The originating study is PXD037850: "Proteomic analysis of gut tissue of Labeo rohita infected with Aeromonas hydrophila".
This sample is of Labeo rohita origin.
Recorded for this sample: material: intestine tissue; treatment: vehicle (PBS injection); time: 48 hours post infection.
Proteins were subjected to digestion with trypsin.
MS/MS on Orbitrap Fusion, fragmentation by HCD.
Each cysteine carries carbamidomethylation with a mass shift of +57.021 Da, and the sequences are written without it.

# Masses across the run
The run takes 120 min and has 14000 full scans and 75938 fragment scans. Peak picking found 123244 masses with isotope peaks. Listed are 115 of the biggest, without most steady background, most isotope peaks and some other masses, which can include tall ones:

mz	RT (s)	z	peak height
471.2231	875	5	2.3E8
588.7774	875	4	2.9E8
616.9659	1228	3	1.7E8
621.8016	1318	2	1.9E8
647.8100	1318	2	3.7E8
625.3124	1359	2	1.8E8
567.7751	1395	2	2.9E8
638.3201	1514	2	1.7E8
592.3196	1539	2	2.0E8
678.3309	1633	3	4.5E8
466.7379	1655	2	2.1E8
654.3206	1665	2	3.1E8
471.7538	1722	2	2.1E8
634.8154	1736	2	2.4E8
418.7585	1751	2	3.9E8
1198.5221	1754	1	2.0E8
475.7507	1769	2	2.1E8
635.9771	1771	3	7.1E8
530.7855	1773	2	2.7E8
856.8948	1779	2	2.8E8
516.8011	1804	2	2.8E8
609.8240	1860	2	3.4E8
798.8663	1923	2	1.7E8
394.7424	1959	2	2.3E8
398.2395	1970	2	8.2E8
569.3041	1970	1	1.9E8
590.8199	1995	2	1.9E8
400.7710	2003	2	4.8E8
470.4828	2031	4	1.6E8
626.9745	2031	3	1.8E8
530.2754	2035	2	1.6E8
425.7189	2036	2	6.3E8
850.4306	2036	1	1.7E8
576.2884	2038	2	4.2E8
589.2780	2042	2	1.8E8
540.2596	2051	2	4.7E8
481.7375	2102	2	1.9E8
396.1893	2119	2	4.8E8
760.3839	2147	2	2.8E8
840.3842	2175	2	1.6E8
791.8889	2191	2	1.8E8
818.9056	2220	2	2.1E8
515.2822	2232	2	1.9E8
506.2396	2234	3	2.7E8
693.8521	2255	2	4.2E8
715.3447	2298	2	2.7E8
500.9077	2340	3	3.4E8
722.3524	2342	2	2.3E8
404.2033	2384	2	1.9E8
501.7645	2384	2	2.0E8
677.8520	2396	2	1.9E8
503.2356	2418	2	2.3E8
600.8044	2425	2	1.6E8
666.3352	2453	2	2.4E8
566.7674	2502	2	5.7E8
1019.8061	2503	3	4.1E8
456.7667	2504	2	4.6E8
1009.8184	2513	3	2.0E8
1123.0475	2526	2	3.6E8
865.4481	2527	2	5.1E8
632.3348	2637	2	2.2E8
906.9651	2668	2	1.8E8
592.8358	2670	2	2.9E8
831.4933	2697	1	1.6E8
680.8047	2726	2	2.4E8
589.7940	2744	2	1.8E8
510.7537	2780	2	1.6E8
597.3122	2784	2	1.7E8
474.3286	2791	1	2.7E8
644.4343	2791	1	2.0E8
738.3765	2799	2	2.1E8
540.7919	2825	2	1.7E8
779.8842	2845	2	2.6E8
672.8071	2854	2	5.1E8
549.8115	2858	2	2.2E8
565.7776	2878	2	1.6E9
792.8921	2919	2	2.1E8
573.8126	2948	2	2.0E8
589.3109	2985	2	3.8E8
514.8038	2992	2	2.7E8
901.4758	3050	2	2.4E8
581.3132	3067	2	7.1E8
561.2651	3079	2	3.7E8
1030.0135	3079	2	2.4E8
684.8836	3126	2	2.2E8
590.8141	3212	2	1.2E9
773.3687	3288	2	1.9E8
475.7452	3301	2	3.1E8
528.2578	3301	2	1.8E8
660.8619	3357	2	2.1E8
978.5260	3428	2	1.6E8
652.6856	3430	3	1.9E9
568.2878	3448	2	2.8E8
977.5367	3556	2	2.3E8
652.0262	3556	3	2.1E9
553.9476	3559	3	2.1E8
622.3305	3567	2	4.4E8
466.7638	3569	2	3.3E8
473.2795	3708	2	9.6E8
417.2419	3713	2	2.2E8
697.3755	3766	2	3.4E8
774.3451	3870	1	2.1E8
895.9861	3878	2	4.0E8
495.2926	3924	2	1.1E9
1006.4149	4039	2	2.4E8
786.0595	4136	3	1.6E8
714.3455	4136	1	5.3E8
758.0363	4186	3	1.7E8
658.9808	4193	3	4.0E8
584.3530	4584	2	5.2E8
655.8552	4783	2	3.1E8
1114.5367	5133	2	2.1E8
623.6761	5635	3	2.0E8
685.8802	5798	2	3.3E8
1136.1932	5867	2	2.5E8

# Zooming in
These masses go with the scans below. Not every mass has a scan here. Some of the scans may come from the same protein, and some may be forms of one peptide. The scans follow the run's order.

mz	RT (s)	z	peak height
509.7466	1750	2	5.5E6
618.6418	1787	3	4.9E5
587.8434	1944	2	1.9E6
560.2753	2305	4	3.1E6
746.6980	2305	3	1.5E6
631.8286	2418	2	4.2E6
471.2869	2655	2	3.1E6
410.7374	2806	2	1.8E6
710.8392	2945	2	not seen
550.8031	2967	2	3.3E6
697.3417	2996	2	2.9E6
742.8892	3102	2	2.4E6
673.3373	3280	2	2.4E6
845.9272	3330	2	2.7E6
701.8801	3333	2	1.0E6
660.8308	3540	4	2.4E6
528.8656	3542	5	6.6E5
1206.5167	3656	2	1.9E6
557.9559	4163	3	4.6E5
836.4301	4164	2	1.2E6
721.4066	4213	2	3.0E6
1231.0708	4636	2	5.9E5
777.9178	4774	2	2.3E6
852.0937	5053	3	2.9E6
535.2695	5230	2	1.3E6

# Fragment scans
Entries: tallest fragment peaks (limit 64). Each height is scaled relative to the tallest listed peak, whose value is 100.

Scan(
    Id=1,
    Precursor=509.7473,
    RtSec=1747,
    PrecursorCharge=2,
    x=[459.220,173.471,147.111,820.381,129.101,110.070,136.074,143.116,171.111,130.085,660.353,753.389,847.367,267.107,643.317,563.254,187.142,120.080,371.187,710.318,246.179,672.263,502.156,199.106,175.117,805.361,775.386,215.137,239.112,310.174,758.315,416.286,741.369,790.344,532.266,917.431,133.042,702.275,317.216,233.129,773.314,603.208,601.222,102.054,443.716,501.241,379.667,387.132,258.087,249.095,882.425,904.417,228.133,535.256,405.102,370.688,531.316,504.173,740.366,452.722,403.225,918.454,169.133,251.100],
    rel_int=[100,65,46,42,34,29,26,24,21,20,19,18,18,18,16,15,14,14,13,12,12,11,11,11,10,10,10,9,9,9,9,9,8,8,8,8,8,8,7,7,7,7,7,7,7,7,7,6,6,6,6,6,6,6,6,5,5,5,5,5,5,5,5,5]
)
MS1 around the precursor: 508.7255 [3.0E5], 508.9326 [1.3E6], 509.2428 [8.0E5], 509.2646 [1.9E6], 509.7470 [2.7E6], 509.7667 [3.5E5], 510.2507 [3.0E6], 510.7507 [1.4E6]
Ions assigned:
y1 147.111
y2 246.179
y3 317.216
y4 416.286
y5 531.316
y6 660.353
y7 820.381
y8 917.431
y8^2 459.220
b2 199.106
b5 603.208
b6 702.275
b7 773.314
y1-18 129.101
y1-17 130.085
y6-17 643.317
a2 171.111
PCE internal 387.132
CED internal 405.102
PCED internal 502.156
CEDV internal 504.173
PCEDV internal 601.222
PCEDVA internal 672.263
Imm-E 102.054
Imm-C(cam) 133.042
Assignment: TPCEDVAVK, probability 99%
From: Filamin-C-like isoform X2 (ROHU_002527, A0A498NCY2)
Likely also present: HEGPAAFYK (2+, m/z 510.25): b2 267.107, y2 310.174, b6 563.254, b7 710.318, y7 753.389, y8 882.425

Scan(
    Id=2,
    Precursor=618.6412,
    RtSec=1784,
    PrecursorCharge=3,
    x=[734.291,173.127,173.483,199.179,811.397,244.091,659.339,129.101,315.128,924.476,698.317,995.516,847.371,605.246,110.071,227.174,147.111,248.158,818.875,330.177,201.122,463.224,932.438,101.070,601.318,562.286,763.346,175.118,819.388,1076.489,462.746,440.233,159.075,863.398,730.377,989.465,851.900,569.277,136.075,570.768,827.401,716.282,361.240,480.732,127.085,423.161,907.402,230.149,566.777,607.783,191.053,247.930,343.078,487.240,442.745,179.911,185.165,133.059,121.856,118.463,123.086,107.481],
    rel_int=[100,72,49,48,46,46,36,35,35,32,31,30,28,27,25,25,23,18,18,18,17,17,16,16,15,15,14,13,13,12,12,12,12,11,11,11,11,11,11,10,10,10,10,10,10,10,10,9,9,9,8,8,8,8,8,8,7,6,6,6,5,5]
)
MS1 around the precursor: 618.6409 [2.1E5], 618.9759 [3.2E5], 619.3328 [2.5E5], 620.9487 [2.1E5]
Ions assigned:
y1 175.118
y4 463.224
y5 562.286
y6 659.339
y6^2 330.177
y7 730.377
y10 989.465
y11 1076.489
y16^2 827.401
b2 201.122
y16-17^2 818.875
a2 173.127
GDA internal 244.091
Imm-Q 101.070
Imm-H 110.071
Assignment: TVQALQHSSGDAPVSSNR, probability 90%
From: non-specific serine/threonine protein kinase (ROHU_007858, A0A498MFD7)

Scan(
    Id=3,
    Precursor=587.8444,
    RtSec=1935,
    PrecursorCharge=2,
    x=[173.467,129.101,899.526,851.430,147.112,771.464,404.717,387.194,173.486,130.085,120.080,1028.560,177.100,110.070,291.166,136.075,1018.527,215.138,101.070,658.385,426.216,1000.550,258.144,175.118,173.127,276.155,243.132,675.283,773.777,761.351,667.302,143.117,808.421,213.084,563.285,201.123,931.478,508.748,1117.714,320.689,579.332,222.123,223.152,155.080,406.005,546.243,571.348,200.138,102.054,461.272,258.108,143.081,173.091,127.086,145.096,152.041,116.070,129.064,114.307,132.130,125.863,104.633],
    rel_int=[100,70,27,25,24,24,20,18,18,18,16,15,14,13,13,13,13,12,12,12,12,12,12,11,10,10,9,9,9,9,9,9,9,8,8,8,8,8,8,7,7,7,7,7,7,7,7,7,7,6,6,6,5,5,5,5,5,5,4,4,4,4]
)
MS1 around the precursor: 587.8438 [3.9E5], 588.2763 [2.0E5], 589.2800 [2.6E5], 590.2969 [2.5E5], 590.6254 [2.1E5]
Ions assigned:
y1 147.112
y2 276.155
b5 571.348
b6 658.385
b7 771.464
b8 899.526
b9 1028.560
y1-18 129.101
y1-17 130.085
y2-18 258.144
y9-18 1000.550
b6-18^2 320.689
prec-17^2 579.332
Imm-Q 101.070
Imm-E 102.054
Assignment: RLTVTSLQEK, probability 85%; none of these, probability 15%
From: Filamin-C-like isoform X2 (ROHU_002527, A0A498NCY2)

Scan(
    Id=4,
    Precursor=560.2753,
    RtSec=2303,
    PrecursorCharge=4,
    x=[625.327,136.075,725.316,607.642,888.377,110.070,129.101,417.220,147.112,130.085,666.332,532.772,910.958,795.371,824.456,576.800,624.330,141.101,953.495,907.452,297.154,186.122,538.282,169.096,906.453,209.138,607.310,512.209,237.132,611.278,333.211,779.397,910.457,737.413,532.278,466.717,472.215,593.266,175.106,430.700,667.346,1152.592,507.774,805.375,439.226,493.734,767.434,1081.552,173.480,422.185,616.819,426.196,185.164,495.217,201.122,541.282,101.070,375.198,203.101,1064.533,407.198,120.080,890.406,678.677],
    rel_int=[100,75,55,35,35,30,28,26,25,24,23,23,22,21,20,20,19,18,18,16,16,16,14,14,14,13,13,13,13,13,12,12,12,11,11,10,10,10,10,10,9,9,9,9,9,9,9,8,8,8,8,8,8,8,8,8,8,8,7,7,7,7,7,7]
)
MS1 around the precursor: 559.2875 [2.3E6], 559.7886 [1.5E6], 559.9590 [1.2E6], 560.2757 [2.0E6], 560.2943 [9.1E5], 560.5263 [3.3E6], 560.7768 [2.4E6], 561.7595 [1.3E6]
Ions assigned:
y1 147.112
y3 333.211
y7 767.434
y8 824.456
y9 953.495
y10 1081.552
y10^2 541.282
y11 1152.592
y11^2 576.800
y12^2 625.327
y12^3 417.220
b5 512.209
b6 611.278
b7 725.316
b8 888.377
b9^2 495.217
y1-18 129.101
y1-17 130.085
y10-17 1064.533
y10-18^2 532.278
y10-17^2 532.772
y12-17^2 616.819
b6-18 593.266
PA-28 internal 141.101
PA internal 169.096
TV internal 201.122
PAQ internal 297.154
PAQE internal 426.196
THTV internal 439.226
Imm-Q 101.070
Imm-H 110.070
Imm-Y 136.075
Assignment: DGTHTVNYTPAQEGPHTVSVK, probability 99%
From: Filamin-C-like isoform X2 (ROHU_002527, A0A498NCY2)

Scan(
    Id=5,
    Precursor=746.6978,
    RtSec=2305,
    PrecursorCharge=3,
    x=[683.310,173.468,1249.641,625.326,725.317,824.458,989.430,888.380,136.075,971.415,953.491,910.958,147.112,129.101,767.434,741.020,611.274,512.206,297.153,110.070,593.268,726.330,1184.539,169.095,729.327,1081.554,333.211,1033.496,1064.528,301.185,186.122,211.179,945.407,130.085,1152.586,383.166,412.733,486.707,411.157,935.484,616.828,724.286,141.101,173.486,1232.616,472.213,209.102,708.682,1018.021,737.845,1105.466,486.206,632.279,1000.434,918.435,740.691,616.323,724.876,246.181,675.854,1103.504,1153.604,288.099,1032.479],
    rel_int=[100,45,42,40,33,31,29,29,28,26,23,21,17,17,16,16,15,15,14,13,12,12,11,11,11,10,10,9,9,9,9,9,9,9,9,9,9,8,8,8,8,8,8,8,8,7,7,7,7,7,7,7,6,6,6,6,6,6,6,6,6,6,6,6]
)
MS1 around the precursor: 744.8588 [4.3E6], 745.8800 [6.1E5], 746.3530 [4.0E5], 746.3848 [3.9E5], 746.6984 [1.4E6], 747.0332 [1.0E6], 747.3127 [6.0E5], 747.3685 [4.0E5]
The same neutral mass as scan 4, in a different charge state and at about the same time. Recurring here: that scan's y1, y3, y7, y8, y9, y10, y11 and y12^2.
Ions assigned:
y1 147.112
y2 246.181
y3 333.211
y7 767.434
y8 824.458
y8^2 412.733
y9 953.491
y10 1081.554
y11 1152.586
y12 1249.641
y12^2 625.326
y13^2 675.854
y19^2 1033.496
b4 411.157
b5 512.206
b6 611.274
b7 725.317
b8 888.380
b9 989.430
y1-18 129.101
y1-17 130.085
y9-18 935.484
y10-17 1064.528
y12-17 1232.616
y12-18^2 616.323
b6-18 593.268
b9-18 971.415
b9-18^2 486.206
b9-17^2 486.707
a4 383.166
prec-18^3 740.691
prec-17^3 741.020
PA-28 internal 141.101
PA internal 169.095
PAQ internal 297.153
Imm-H 110.070
Imm-Y 136.075
y12-18^2 iso1 616.828
Assignment: DGTHTVNYTPAQEGPHTVSVK, probability 99%
From: Filamin-C-like isoform X2 (ROHU_002527, A0A498NCY2)

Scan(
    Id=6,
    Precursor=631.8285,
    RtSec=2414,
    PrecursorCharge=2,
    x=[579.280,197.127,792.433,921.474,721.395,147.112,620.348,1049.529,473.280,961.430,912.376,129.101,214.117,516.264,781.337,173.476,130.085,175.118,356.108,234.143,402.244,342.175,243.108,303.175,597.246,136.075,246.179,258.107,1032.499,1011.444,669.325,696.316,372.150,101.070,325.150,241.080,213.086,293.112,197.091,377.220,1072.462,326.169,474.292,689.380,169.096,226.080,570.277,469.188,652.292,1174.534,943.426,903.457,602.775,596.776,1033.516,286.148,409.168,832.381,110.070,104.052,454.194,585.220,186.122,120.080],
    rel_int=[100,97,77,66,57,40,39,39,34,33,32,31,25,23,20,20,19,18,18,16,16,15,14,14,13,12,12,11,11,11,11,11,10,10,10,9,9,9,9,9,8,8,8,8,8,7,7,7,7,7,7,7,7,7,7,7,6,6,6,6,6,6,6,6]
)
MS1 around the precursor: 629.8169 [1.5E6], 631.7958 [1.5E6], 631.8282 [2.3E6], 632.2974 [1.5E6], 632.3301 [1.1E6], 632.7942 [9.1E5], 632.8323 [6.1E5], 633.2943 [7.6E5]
Ions assigned:
y1 175.118
y2 303.175
y3 402.244
y4 473.280
y5 620.348
y6 721.395
y7 792.433
y8 921.474
y9 1049.529
b2 214.117
b3 342.175
y2-17 286.148
y8-18 903.457
y9-17 1032.499
y9-18^2 516.264
b2-17 197.091
b3-17 325.150
b4-17 454.194
a2 186.122
NQ internal 243.108
QE internal 258.107
NQE internal 372.150
Imm-Q 101.070
Imm-F 120.080
Assignment: VNQEATFAVQR, probability 99%
From: Filamin-C-like isoform X2 (ROHU_002527, A0A498NCY2)

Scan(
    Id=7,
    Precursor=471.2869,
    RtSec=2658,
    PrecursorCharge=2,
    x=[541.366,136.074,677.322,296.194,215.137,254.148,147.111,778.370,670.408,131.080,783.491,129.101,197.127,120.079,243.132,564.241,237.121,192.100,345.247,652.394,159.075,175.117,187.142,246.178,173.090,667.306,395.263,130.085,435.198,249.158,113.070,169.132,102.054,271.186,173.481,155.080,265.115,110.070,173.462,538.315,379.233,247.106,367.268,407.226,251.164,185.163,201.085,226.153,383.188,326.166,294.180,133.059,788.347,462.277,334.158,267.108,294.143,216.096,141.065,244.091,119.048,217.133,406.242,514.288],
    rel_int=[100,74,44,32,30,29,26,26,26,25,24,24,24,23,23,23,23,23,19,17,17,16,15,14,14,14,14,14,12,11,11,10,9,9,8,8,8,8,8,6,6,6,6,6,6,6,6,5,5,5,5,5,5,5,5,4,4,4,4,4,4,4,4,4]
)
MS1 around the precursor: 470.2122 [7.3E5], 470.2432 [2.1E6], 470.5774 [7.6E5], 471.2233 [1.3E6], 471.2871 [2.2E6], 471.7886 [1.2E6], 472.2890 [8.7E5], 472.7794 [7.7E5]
Ions assigned:
y1 147.111
y2 246.178
y3 345.247
y5 541.366
y5^2 271.186
y6 670.408
y7 783.491
b2 159.075
y1-18 129.101
y1-17 130.085
y6-18 652.394
b2-18 141.065
b3-18 254.148
b4-18 383.188
a2 131.080
prec-18^2 462.277
PVV internal 296.194
EPV internal 326.166
PVVV internal 395.263
Imm-E 102.054
Assignment: GTLEPVVVK, probability 99%
From: Filamin-C-like isoform X2 (ROHU_002527, A0A498NCY2)

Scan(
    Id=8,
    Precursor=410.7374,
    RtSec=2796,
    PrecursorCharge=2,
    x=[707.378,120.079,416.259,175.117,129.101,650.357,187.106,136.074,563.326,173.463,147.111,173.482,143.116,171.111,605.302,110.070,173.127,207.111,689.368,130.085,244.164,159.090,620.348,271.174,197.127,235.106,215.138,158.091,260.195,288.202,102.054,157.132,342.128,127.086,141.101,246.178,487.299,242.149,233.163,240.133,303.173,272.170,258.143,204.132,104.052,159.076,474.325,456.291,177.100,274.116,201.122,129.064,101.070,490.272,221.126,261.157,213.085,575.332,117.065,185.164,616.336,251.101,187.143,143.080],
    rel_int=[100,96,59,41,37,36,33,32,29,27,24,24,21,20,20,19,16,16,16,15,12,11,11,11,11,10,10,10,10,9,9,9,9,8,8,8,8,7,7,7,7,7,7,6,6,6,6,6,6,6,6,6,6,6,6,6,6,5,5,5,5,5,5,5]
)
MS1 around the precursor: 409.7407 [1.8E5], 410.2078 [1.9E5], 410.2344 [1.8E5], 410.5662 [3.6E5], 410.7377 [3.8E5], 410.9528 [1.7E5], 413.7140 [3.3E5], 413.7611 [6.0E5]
Ions assigned:
y1 175.117
y2 288.202
y4 416.259
y5 563.326
y6 650.357
y7 707.378
b2 171.111
b3 258.143
y1-17 158.091
y2-17 271.174
y7-18 689.368
b3-18 240.133
a2 143.116
GA-28 internal 101.070
GA internal 129.064
SF-28 internal 207.111
SF internal 235.106
GAI internal 242.149
Imm-F 120.079
Assignment: LGSFGAIR, probability 99%
From: Filamin-C-like isoform X2 (ROHU_002527, A0A498NCY2)

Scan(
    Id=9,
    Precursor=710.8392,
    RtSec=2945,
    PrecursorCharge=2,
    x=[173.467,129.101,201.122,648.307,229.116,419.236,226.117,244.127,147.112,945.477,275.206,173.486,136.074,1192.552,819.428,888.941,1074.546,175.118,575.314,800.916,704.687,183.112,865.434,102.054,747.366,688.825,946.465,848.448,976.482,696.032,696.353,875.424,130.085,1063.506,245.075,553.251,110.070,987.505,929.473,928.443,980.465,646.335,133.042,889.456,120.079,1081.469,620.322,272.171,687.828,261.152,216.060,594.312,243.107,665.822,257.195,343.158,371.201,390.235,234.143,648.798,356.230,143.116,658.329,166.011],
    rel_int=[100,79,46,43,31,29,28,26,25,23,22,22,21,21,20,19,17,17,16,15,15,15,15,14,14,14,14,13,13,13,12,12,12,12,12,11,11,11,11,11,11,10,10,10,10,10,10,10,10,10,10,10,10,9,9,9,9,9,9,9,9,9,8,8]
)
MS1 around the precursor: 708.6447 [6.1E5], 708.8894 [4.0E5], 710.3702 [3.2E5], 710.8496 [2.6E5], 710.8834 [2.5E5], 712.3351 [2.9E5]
Ions assigned:
y1 175.118
y3 419.236
y6 648.307
y7 747.366
y8 875.424
y9 976.482
y10 1063.506
y11 1192.552
b2 229.116
b11-18 1081.469
a2 201.122
Imm-E 102.054
Imm-F 120.079
Assignment: VEESTQVGGDPFR, probability 99%
From: Filamin-C-like isoform X2 (ROHU_002527, A0A498NCY2)

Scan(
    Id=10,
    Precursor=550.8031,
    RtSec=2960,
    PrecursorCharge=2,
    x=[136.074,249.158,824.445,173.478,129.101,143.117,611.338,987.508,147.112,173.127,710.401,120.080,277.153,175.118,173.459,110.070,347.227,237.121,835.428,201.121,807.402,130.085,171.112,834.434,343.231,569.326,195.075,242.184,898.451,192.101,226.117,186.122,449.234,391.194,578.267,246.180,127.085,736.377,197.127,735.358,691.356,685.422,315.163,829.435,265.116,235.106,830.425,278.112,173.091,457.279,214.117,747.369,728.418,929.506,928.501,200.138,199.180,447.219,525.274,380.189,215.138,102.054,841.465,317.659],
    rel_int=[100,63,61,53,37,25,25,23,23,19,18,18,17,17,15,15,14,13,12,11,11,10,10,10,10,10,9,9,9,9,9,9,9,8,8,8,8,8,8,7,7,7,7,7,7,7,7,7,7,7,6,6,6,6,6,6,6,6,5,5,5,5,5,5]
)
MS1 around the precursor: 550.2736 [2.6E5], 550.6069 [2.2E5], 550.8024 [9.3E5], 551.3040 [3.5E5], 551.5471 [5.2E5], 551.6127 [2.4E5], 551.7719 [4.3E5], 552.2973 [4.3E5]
Ions assigned:
y1 147.112
y2 246.180
y3 347.227
y5 611.338
y6 710.401
y7 824.445
y8 987.508
b2 277.153
b3 391.194
y1-18 129.101
y1-17 130.085
a2 249.158
VT-28 internal 173.127
NV-28 internal 186.122
VT internal 201.121
NV internal 214.117
TY-28 internal 237.121
TY internal 265.116
YN internal 278.112
NVT internal 315.163
Imm-Y 136.074
Assignment: LYNVTYTVK, probability 99%
From: Filamin-C-like isoform X2 (ROHU_002527, A0A498NCY2)

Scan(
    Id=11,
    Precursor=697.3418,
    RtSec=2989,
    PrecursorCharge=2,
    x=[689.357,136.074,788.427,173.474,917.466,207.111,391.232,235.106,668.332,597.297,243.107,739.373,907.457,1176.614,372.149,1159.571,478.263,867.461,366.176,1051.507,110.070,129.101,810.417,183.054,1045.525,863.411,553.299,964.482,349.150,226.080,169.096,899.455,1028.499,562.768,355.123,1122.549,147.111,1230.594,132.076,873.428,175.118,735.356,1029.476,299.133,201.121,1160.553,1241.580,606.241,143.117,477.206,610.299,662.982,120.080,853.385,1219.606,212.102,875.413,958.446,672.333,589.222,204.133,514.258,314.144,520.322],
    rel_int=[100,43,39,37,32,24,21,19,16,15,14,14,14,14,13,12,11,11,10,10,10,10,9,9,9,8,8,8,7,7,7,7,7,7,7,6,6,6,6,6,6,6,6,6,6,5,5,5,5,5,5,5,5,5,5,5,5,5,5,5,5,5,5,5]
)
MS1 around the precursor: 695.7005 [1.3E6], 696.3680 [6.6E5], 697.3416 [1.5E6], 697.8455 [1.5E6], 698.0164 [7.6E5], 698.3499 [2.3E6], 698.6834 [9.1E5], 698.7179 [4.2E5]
Ions assigned:
y1 147.111
y3 391.232
y4 478.263
y6 689.357
y7 788.427
y8 917.466
y9 1045.525
y10 1159.571
y11 1230.594
b2 235.106
b3 349.150
b4 477.206
b5 606.241
y1-18 129.101
y6-17 672.333
y8-18 899.455
y9-17 1028.499
y9-18^2 514.258
b5-17 589.222
a2 207.111
PN internal 212.102
NQ internal 243.107
PNS internal 299.133
ANQ internal 314.144
NQE internal 372.149
Imm-F 120.080
Imm-Y 136.074
Assignment: YANQEVPNSPFK, probability 99%
From: Filamin-C-like isoform X2 (ROHU_002527, A0A498NCY2)
Likely also present: LSSAETGVGAPASGPAAAGTYTR (3+, m/z 698.02): y1 175.118, b2 201.121, y5 597.297, y6 668.332, y7 739.373, b10 873.428, y9 907.457, y10 964.482, y11 1051.507, y12 1122.549, y13 1219.606

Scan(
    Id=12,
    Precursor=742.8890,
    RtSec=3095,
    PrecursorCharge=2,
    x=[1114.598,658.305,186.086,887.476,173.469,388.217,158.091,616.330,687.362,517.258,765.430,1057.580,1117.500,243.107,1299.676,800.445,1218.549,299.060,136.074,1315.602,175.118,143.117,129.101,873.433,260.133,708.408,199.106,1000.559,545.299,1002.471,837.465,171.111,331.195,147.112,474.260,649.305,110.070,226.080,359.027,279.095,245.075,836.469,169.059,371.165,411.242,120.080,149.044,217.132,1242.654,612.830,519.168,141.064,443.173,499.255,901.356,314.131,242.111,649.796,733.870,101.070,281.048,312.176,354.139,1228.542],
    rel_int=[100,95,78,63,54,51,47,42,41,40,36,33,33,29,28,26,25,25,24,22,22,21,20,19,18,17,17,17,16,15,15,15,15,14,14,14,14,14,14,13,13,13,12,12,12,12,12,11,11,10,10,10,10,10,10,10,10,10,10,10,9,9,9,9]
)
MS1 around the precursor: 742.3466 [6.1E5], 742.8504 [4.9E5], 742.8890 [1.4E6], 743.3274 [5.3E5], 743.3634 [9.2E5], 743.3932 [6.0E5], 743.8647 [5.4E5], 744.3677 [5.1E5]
Ions assigned:
y1 147.112
y3 331.195
y4 388.217
y5 517.258
y6 616.330
y7 687.362
y8 800.445
y9 887.476
y10 1000.559
y11 1057.580
y12 1114.598
y13 1242.654
y14 1299.676
b2 186.086
b3 243.107
b4 371.165
y1-18 129.101
y13-18^2 612.830
b2-17 169.059
b3-17 226.080
b4-17 354.139
a2 158.091
GPS internal 242.111
Imm-Q 101.070
Assignment: NAGQGGLSLAVEGPSK, probability 99%
From: Filamin-C-like isoform X2 (ROHU_002527, A0A498NCY2)
Likely also present: GIPTDEEQAAGLER (2+, m/z 743.36): b2 171.111, y1 175.118, y4 474.260, y5 545.299, y8 873.433, y9 1002.471, y10 1117.500, y11 1218.549, y12 1315.602

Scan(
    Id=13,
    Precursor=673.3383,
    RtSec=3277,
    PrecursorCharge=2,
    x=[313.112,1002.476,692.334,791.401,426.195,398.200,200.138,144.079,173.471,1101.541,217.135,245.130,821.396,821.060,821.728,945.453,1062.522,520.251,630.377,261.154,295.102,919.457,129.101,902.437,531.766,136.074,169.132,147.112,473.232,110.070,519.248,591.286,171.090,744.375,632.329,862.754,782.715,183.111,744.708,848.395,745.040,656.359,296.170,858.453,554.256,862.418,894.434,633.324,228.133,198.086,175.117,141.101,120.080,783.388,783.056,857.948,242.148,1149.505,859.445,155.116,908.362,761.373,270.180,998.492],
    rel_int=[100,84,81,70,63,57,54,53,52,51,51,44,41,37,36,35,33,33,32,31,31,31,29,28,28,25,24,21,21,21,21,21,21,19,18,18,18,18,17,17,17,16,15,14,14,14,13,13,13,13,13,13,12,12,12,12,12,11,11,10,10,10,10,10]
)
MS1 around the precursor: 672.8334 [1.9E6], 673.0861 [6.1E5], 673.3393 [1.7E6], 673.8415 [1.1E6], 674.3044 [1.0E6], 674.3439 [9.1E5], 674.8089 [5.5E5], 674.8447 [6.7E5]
Ions assigned:
y1 175.117
y5 519.248
y6 632.329
y7 761.373
y8 848.395
y9 945.453
y9^2 473.232
y10 1002.476
y11 1101.541
b2 245.130
a2 217.135
Assignment: IMVGPSEIGEASR, probability 90%
From: Filamin-C-like isoform X2 (ROHU_002527, A0A498NCY2)

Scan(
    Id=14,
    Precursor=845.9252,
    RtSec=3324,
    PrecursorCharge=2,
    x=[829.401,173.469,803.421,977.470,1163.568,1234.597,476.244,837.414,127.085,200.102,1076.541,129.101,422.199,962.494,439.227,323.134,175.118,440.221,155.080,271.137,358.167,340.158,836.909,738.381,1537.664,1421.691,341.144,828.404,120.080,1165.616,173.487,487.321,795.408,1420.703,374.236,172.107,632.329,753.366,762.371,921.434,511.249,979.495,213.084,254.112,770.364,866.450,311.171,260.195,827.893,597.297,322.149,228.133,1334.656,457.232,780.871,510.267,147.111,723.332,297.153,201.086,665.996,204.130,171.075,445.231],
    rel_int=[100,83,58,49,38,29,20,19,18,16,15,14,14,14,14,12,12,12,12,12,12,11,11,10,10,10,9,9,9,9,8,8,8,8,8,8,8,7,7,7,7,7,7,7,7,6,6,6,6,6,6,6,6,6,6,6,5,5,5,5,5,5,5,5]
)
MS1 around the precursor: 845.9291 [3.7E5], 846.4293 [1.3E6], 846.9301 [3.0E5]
Ions assigned:
y1 147.111
y2 260.195
y3 374.236
y4 487.321
y6 762.371
y9 977.470
y10 1076.541
y11 1163.568
y12 1234.597
y14 1420.703
b2 200.102
b3 271.137
b4 358.167
b5 457.232
y1-18 129.101
b3-17 254.112
b4-18 340.158
b4-17 341.144
b5-18 439.227
b6-18 510.267
b6-17 511.249
b7-18 597.297
a2 172.107
prec-18^2 836.909
prec-17^2 837.414
Assignment: QAASVASVGSACDLNLK, probability 99%
From: Filamin-C-like isoform X2 (ROHU_002527, A0A498NCY2)

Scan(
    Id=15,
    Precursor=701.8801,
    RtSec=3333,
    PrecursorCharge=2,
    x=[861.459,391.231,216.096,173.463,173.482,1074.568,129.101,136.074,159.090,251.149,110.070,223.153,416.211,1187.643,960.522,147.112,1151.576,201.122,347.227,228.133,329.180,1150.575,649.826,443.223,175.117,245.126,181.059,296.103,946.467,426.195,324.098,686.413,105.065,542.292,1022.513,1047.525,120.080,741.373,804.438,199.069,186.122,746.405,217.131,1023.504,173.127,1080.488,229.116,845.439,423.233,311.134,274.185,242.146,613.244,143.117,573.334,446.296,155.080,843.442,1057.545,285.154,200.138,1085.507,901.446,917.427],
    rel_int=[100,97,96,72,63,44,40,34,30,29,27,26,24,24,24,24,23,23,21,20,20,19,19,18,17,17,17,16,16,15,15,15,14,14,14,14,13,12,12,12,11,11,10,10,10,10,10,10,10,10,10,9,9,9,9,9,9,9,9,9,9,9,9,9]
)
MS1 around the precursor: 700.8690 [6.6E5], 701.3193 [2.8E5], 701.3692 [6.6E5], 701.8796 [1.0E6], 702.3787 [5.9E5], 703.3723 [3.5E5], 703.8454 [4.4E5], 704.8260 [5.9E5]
Ions assigned:
y1 147.112
y3 347.227
y4 446.296
y8 804.438
y9 861.459
y10 960.522
y11 1074.568
y12 1187.643
b2 216.096
b3 329.180
b4 443.223
b5 542.292
y1-18 129.101
y9-18 843.442
y11-17 1057.545
b2-17 199.069
b4-17 426.195
Assignment: SQLNVGTAADVSLK, probability 99%
From: Filamin-C-like isoform X2 (ROHU_002527, A0A498NCY2)

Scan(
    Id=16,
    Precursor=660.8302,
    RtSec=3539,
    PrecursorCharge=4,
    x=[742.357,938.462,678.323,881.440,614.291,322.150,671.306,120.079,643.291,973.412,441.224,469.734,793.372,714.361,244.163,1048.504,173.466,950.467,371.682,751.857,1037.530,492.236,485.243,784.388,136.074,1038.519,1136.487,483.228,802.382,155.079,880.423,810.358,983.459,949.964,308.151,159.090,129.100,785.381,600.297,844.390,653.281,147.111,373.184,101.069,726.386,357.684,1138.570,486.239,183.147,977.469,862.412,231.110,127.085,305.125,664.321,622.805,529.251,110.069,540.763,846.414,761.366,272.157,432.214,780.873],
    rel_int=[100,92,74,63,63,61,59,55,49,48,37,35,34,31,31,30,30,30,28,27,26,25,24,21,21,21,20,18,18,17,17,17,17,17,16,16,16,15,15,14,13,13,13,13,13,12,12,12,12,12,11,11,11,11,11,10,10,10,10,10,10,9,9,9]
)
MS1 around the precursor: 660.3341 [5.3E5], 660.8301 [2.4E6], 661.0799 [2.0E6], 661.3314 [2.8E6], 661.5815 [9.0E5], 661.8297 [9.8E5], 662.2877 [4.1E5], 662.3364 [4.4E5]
Ions assigned:
y1 147.111
y5 485.243
y6 614.291
y7 671.306
y8 784.388
y9 881.440
y9^2 441.224
y10 938.462
y10^2 469.734
y11 1037.530
y12 1138.570
y19^2 949.964
b5 643.291
b5^2 322.150
b6 742.357
b6^2 371.682
b9 983.459
b9^2 492.236
b10^2 540.763
b12^2 678.323
b13^2 751.857
b14^2 802.382
b16^2 880.423
y1-18 129.100
y9-18^2 432.214
b9-18^2 483.228
b14-18^2 793.372
a6 714.361
PG-28 internal 127.085
PG internal 155.079
PFQ internal 373.184
Imm-Q 101.069
Imm-H 110.069
Imm-F 120.079
Imm-Y 136.074
y19^2 iso1 950.467
Assignment: YRGEHVPGSPFQFTVGPLGEGGSHK, probability 99%
From: Filamin-C-like isoform X2 (ROHU_002527, A0A498NCY2)

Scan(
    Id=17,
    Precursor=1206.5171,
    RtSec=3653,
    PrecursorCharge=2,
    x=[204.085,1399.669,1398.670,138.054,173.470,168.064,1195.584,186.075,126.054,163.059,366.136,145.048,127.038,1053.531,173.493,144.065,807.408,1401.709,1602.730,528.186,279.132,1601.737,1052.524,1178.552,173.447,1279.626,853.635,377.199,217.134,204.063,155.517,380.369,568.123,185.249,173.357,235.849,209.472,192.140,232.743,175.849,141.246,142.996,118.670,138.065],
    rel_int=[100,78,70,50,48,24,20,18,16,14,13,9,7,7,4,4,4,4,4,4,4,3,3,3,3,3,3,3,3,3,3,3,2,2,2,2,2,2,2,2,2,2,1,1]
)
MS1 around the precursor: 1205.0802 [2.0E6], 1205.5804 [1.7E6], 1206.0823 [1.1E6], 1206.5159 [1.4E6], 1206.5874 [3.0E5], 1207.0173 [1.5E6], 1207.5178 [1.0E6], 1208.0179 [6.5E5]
Ions assigned: none
Assignment: no peptide assigned

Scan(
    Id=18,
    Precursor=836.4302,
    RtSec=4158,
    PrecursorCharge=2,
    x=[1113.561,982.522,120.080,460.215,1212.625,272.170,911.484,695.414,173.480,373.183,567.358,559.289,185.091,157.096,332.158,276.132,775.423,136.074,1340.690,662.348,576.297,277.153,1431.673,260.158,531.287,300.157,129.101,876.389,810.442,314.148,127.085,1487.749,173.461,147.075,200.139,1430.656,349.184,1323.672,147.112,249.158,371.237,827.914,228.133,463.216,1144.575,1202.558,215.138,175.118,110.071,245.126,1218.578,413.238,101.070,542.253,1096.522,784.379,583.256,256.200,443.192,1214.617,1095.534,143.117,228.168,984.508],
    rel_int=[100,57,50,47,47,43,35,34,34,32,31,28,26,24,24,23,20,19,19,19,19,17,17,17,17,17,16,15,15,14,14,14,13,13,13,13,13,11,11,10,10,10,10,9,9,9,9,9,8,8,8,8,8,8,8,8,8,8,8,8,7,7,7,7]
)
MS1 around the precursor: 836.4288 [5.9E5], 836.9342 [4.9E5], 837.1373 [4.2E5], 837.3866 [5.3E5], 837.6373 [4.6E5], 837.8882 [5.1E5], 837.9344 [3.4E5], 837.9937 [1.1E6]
Ions assigned:
y1 175.118
y2 272.170
y3 371.237
y5 567.358
y6 695.414
y7 810.442
y8 911.484
y9 982.522
y10 1113.561
y11 1212.625
y12 1340.690
y13 1487.749
b2 185.091
b3 332.158
b4 460.215
b5 559.289
b11 1202.558
y10-17 1096.522
y12-17 1323.672
b3-18 314.148
b4-17 443.192
b5-17 542.253
a2 157.096
a5 531.287
prec-17^2 827.914
QV-28 internal 200.139
QV internal 228.133
PF internal 245.126
FQ internal 276.132
PFQ internal 373.183
Imm-Q 101.070
Imm-F 120.080
Assignment: SPFQVMATDQPVVPR, probability 99%
From: Filamin-C-like isoform X2 (ROHU_002527, A0A498NCY2)

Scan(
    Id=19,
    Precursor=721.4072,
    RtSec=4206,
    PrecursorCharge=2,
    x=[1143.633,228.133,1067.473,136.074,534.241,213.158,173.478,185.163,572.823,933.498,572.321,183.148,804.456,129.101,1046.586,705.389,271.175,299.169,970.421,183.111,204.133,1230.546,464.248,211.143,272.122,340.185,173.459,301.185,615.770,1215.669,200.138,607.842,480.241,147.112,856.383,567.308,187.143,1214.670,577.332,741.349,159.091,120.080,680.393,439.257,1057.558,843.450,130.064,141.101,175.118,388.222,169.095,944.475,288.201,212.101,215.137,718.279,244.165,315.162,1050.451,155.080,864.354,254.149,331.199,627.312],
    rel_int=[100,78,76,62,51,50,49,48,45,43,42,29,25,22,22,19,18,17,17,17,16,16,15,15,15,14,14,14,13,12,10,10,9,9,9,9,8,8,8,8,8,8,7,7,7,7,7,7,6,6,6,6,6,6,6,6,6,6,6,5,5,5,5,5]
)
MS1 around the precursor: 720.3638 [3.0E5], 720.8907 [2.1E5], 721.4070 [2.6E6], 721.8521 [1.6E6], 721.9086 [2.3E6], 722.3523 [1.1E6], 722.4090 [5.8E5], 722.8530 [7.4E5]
Ions assigned:
y1 147.112
y2 244.165
y3 301.185
y4 464.248
y5 577.332
y6 705.389
y7 804.456
y8 933.498
y9 1046.586
y10 1143.633
y10^2 572.321
y11 1214.670
y11^2 607.842
b3 228.133
b4 299.169
y1-18 129.101
a3 200.138
a4 271.175
AP-28 internal 141.101
GP internal 155.080
AP internal 169.095
PL-28 internal 183.148
PL internal 211.143
PLE internal 340.185
PLEVQ internal 567.308
PLEVQL internal 680.393
Imm-Y 136.074
y10^2 iso1 572.823
y11 iso1 1215.669
Assignment: AGVAPLEVQLYGPK, probability 99%
From: Filamin-C-like isoform X2 (ROHU_002527, A0A498NCY2)
Likely also present: VLYPNDNFFEGK (2+, m/z 721.85): y2 204.133, b2 213.158, y4 480.241, y5 627.312, y6 741.349, y7 856.383, y8 970.421, y9 1067.473

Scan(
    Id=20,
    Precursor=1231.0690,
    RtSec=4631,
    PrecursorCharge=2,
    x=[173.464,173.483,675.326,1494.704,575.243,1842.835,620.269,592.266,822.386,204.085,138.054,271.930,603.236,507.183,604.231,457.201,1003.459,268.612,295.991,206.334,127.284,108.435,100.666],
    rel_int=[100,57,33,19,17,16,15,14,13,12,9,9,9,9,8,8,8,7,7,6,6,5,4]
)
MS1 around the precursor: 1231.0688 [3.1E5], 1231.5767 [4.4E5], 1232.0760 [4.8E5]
Ions assigned:
y7 675.326
y8 822.386
y14 1494.704
b5 507.183
b6 620.269
y10-18 1003.459
b6-17 603.236
a6 592.266
Assignment: YGGDNIPYSPYNVQAFPTGDASK, probability 60%; none of these, probability 40%
From: Filamin-C-like isoform X2 (ROHU_002527, A0A498NCY2), if the peptide is right

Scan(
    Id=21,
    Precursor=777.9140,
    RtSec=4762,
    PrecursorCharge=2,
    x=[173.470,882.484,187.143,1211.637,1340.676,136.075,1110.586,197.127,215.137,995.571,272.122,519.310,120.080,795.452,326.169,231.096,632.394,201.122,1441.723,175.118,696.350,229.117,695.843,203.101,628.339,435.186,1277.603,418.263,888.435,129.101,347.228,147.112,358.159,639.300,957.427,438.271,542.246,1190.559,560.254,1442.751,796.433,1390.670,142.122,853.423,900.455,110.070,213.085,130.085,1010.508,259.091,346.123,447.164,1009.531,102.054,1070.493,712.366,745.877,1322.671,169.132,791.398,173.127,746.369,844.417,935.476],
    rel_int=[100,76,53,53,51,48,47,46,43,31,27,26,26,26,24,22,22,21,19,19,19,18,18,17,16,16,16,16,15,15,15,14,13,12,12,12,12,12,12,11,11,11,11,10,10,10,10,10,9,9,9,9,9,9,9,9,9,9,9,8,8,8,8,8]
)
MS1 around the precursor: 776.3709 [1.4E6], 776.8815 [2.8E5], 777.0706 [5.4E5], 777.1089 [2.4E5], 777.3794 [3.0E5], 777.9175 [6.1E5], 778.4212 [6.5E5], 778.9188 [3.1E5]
Ions assigned:
y1 147.112
y3 347.228
y4 418.263
y5 519.310
y6 632.394
y7 795.452
y8 882.484
y9 995.571
y10 1110.586
y11 1211.637
y12 1340.676
y13 1441.723
b2 215.137
b5 560.254
y1-18 129.101
y1-17 130.085
y12-18 1322.671
y13-18^2 712.366
b2-18 197.127
b3-18 326.169
b5-18 542.246
b12-18 1277.603
a2 187.143
LS-28 internal 173.127
LS internal 201.122
TE-28 internal 203.101
TE-18 internal 213.085
DL internal 229.117
TE internal 231.096
ETD internal 346.123
Imm-E 102.054
Imm-Y 136.075
Assignment: ITETDLSYLTASIK, probability 99%
From: Filamin-C-like isoform X2 (ROHU_002527, A0A498NCY2)

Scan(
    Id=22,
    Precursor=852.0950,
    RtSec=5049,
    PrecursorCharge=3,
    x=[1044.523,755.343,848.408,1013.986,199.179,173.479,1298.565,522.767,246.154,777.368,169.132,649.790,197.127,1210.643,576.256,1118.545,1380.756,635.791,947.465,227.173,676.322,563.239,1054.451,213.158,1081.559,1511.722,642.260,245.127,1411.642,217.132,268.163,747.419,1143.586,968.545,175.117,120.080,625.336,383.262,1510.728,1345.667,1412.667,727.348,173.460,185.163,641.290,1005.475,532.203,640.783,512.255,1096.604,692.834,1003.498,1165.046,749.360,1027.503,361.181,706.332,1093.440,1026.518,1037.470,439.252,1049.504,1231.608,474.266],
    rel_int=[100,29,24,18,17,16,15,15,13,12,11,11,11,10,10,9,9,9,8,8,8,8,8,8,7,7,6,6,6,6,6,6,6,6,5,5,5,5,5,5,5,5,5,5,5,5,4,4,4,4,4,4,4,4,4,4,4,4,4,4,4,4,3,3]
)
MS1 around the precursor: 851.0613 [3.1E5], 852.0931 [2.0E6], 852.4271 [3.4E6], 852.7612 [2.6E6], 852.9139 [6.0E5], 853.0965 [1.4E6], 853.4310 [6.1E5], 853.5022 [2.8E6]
Ions assigned:
y1 175.117
y2 246.154
y3 361.181
y5 563.239
y6 676.322
y7 777.368
y8 848.408
y9 947.465
y10 1044.523
y10^2 522.767
y11 1143.586
b5 642.260
b6 755.343
b9 1054.451
b10^2 576.256
b11 1298.565
b11^2 649.790
b12^2 706.332
b13 1510.728
y10-18 1026.518
y10-17 1027.503
b11-18^2 640.783
a6 727.348
VP-28 internal 169.132
IV-28 internal 185.163
VP internal 197.127
IV internal 213.158
PF-28 internal 217.132
PF internal 245.127
PVA internal 268.163
Imm-F 120.080
b11-18^2 iso1 641.290
b13 iso1 1511.722
Assignment: FNNEHIPDSPFIVPVATLSDDAR, probability 99%
From: Filamin-C-like isoform X2 (ROHU_002527, A0A498NCY2)

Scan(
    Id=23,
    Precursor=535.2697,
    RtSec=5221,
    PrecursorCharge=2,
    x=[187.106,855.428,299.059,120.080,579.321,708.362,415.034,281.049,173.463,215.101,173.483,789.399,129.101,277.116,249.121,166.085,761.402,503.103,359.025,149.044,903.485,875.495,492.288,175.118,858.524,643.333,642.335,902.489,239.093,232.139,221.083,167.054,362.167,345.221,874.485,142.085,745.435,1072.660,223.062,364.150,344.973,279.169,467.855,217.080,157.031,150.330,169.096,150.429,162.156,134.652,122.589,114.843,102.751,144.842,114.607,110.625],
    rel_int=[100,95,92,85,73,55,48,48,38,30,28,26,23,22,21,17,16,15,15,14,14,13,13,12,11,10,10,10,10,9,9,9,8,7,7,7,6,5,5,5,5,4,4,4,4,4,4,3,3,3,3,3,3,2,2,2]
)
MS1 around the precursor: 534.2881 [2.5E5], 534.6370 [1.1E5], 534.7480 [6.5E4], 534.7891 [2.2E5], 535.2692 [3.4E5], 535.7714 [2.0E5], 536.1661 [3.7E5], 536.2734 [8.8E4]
Ions assigned:
y1 175.118
y2 232.139
y3 345.221
y4 492.288
y5 579.321
y6 708.362
y7 855.428
b2 215.101
b3 362.167
a2 187.106
ES internal 217.080
FE-28 internal 249.121
FE internal 277.116
FES internal 364.150
Imm-F 120.080
Assignment: DVFESFLGR, probability 99%
From: Filamin-C-like isoform X2 (ROHU_002527, A0A498NCY2)

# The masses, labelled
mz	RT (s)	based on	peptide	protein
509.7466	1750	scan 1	TPCEDVAVK	Filamin-C-like isoform X2 (A0A498NCY2)
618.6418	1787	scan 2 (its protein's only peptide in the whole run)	TVQALQHSSGDAPVSSNR	non-specific serine/threonine protein kinase (A0A498MFD7) (rests on one peptide)
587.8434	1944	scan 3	RLTVTSLQEK	Filamin-C-like isoform X2 (A0A498NCY2)
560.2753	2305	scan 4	DGTHTVNYTPAQEGPHTVSVK	Filamin-C-like isoform X2 (A0A498NCY2)
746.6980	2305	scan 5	DGTHTVNYTPAQEGPHTVSVK	Filamin-C-like isoform X2 (A0A498NCY2)
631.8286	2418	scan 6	VNQEATFAVQR	Filamin-C-like isoform X2 (A0A498NCY2)
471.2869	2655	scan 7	GTLEPVVVK	Filamin-C-like isoform X2 (A0A498NCY2)
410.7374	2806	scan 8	LGSFGAIR	Filamin-C-like isoform X2 (A0A498NCY2)
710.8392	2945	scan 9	VEESTQVGGDPFR	Filamin-C-like isoform X2 (A0A498NCY2)
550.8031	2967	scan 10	LYNVTYTVK	Filamin-C-like isoform X2 (A0A498NCY2)
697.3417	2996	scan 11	YANQEVPNSPFK	Filamin-C-like isoform X2 (A0A498NCY2)
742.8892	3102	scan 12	NAGQGGLSLAVEGPSK	Filamin-C-like isoform X2 (A0A498NCY2)
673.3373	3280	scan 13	IMVGPSEIGEASR	Filamin-C-like isoform X2 (A0A498NCY2)
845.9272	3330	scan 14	QAASVASVGSACDLNLK	Filamin-C-like isoform X2 (A0A498NCY2)
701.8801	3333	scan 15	SQLNVGTAADVSLK	Filamin-C-like isoform X2 (A0A498NCY2)
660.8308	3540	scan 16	YRGEHVPGSPFQFTVGPLGEGGSHK	Filamin-C-like isoform X2 (A0A498NCY2)
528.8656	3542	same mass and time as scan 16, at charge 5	YRGEHVPGSPFQFTVGPLGEGGSHK	Filamin-C-like isoform X2 (A0A498NCY2)
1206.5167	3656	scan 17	unknown	-
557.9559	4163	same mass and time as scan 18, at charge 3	SPFQVMATDQPVVPR	Filamin-C-like isoform X2 (A0A498NCY2)
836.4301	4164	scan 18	SPFQVMATDQPVVPR	Filamin-C-like isoform X2 (A0A498NCY2)
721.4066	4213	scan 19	AGVAPLEVQLYGPK	Filamin-C-like isoform X2 (A0A498NCY2)
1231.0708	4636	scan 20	YGGDNIPYSPYNVQAFPTGDASK (uncertain)	Filamin-C-like isoform X2 (A0A498NCY2), if the peptide is right
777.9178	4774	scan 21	ITETDLSYLTASIK	Filamin-C-like isoform X2 (A0A498NCY2)
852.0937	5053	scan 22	FNNEHIPDSPFIVPVATLSDDAR	Filamin-C-like isoform X2 (A0A498NCY2)
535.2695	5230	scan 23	DVFESFLGR	Filamin-C-like isoform X2 (A0A498NCY2)

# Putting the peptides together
- Scans 1, 3, 4, 5, 6, 7, 8, 9, 10, 11, 12, 13, 14, 15, 16, 18, 19, 21, 22 and 23: 19 peptides of Filamin-C-like isoform X2 (ROHU_002527, A0A498NCY2). These scans cover residues 1479-1501, 1505-1537, 1726-1740, 1851-1866, 1920-1947, 1996-2008, 2108-2124, 2172-2193, 2196-2203, 2255-2279, 2350-2382, 2386-2396, 2641-2649 and 2655-2663 of its 2689 residues. Scan 20 may belong here too.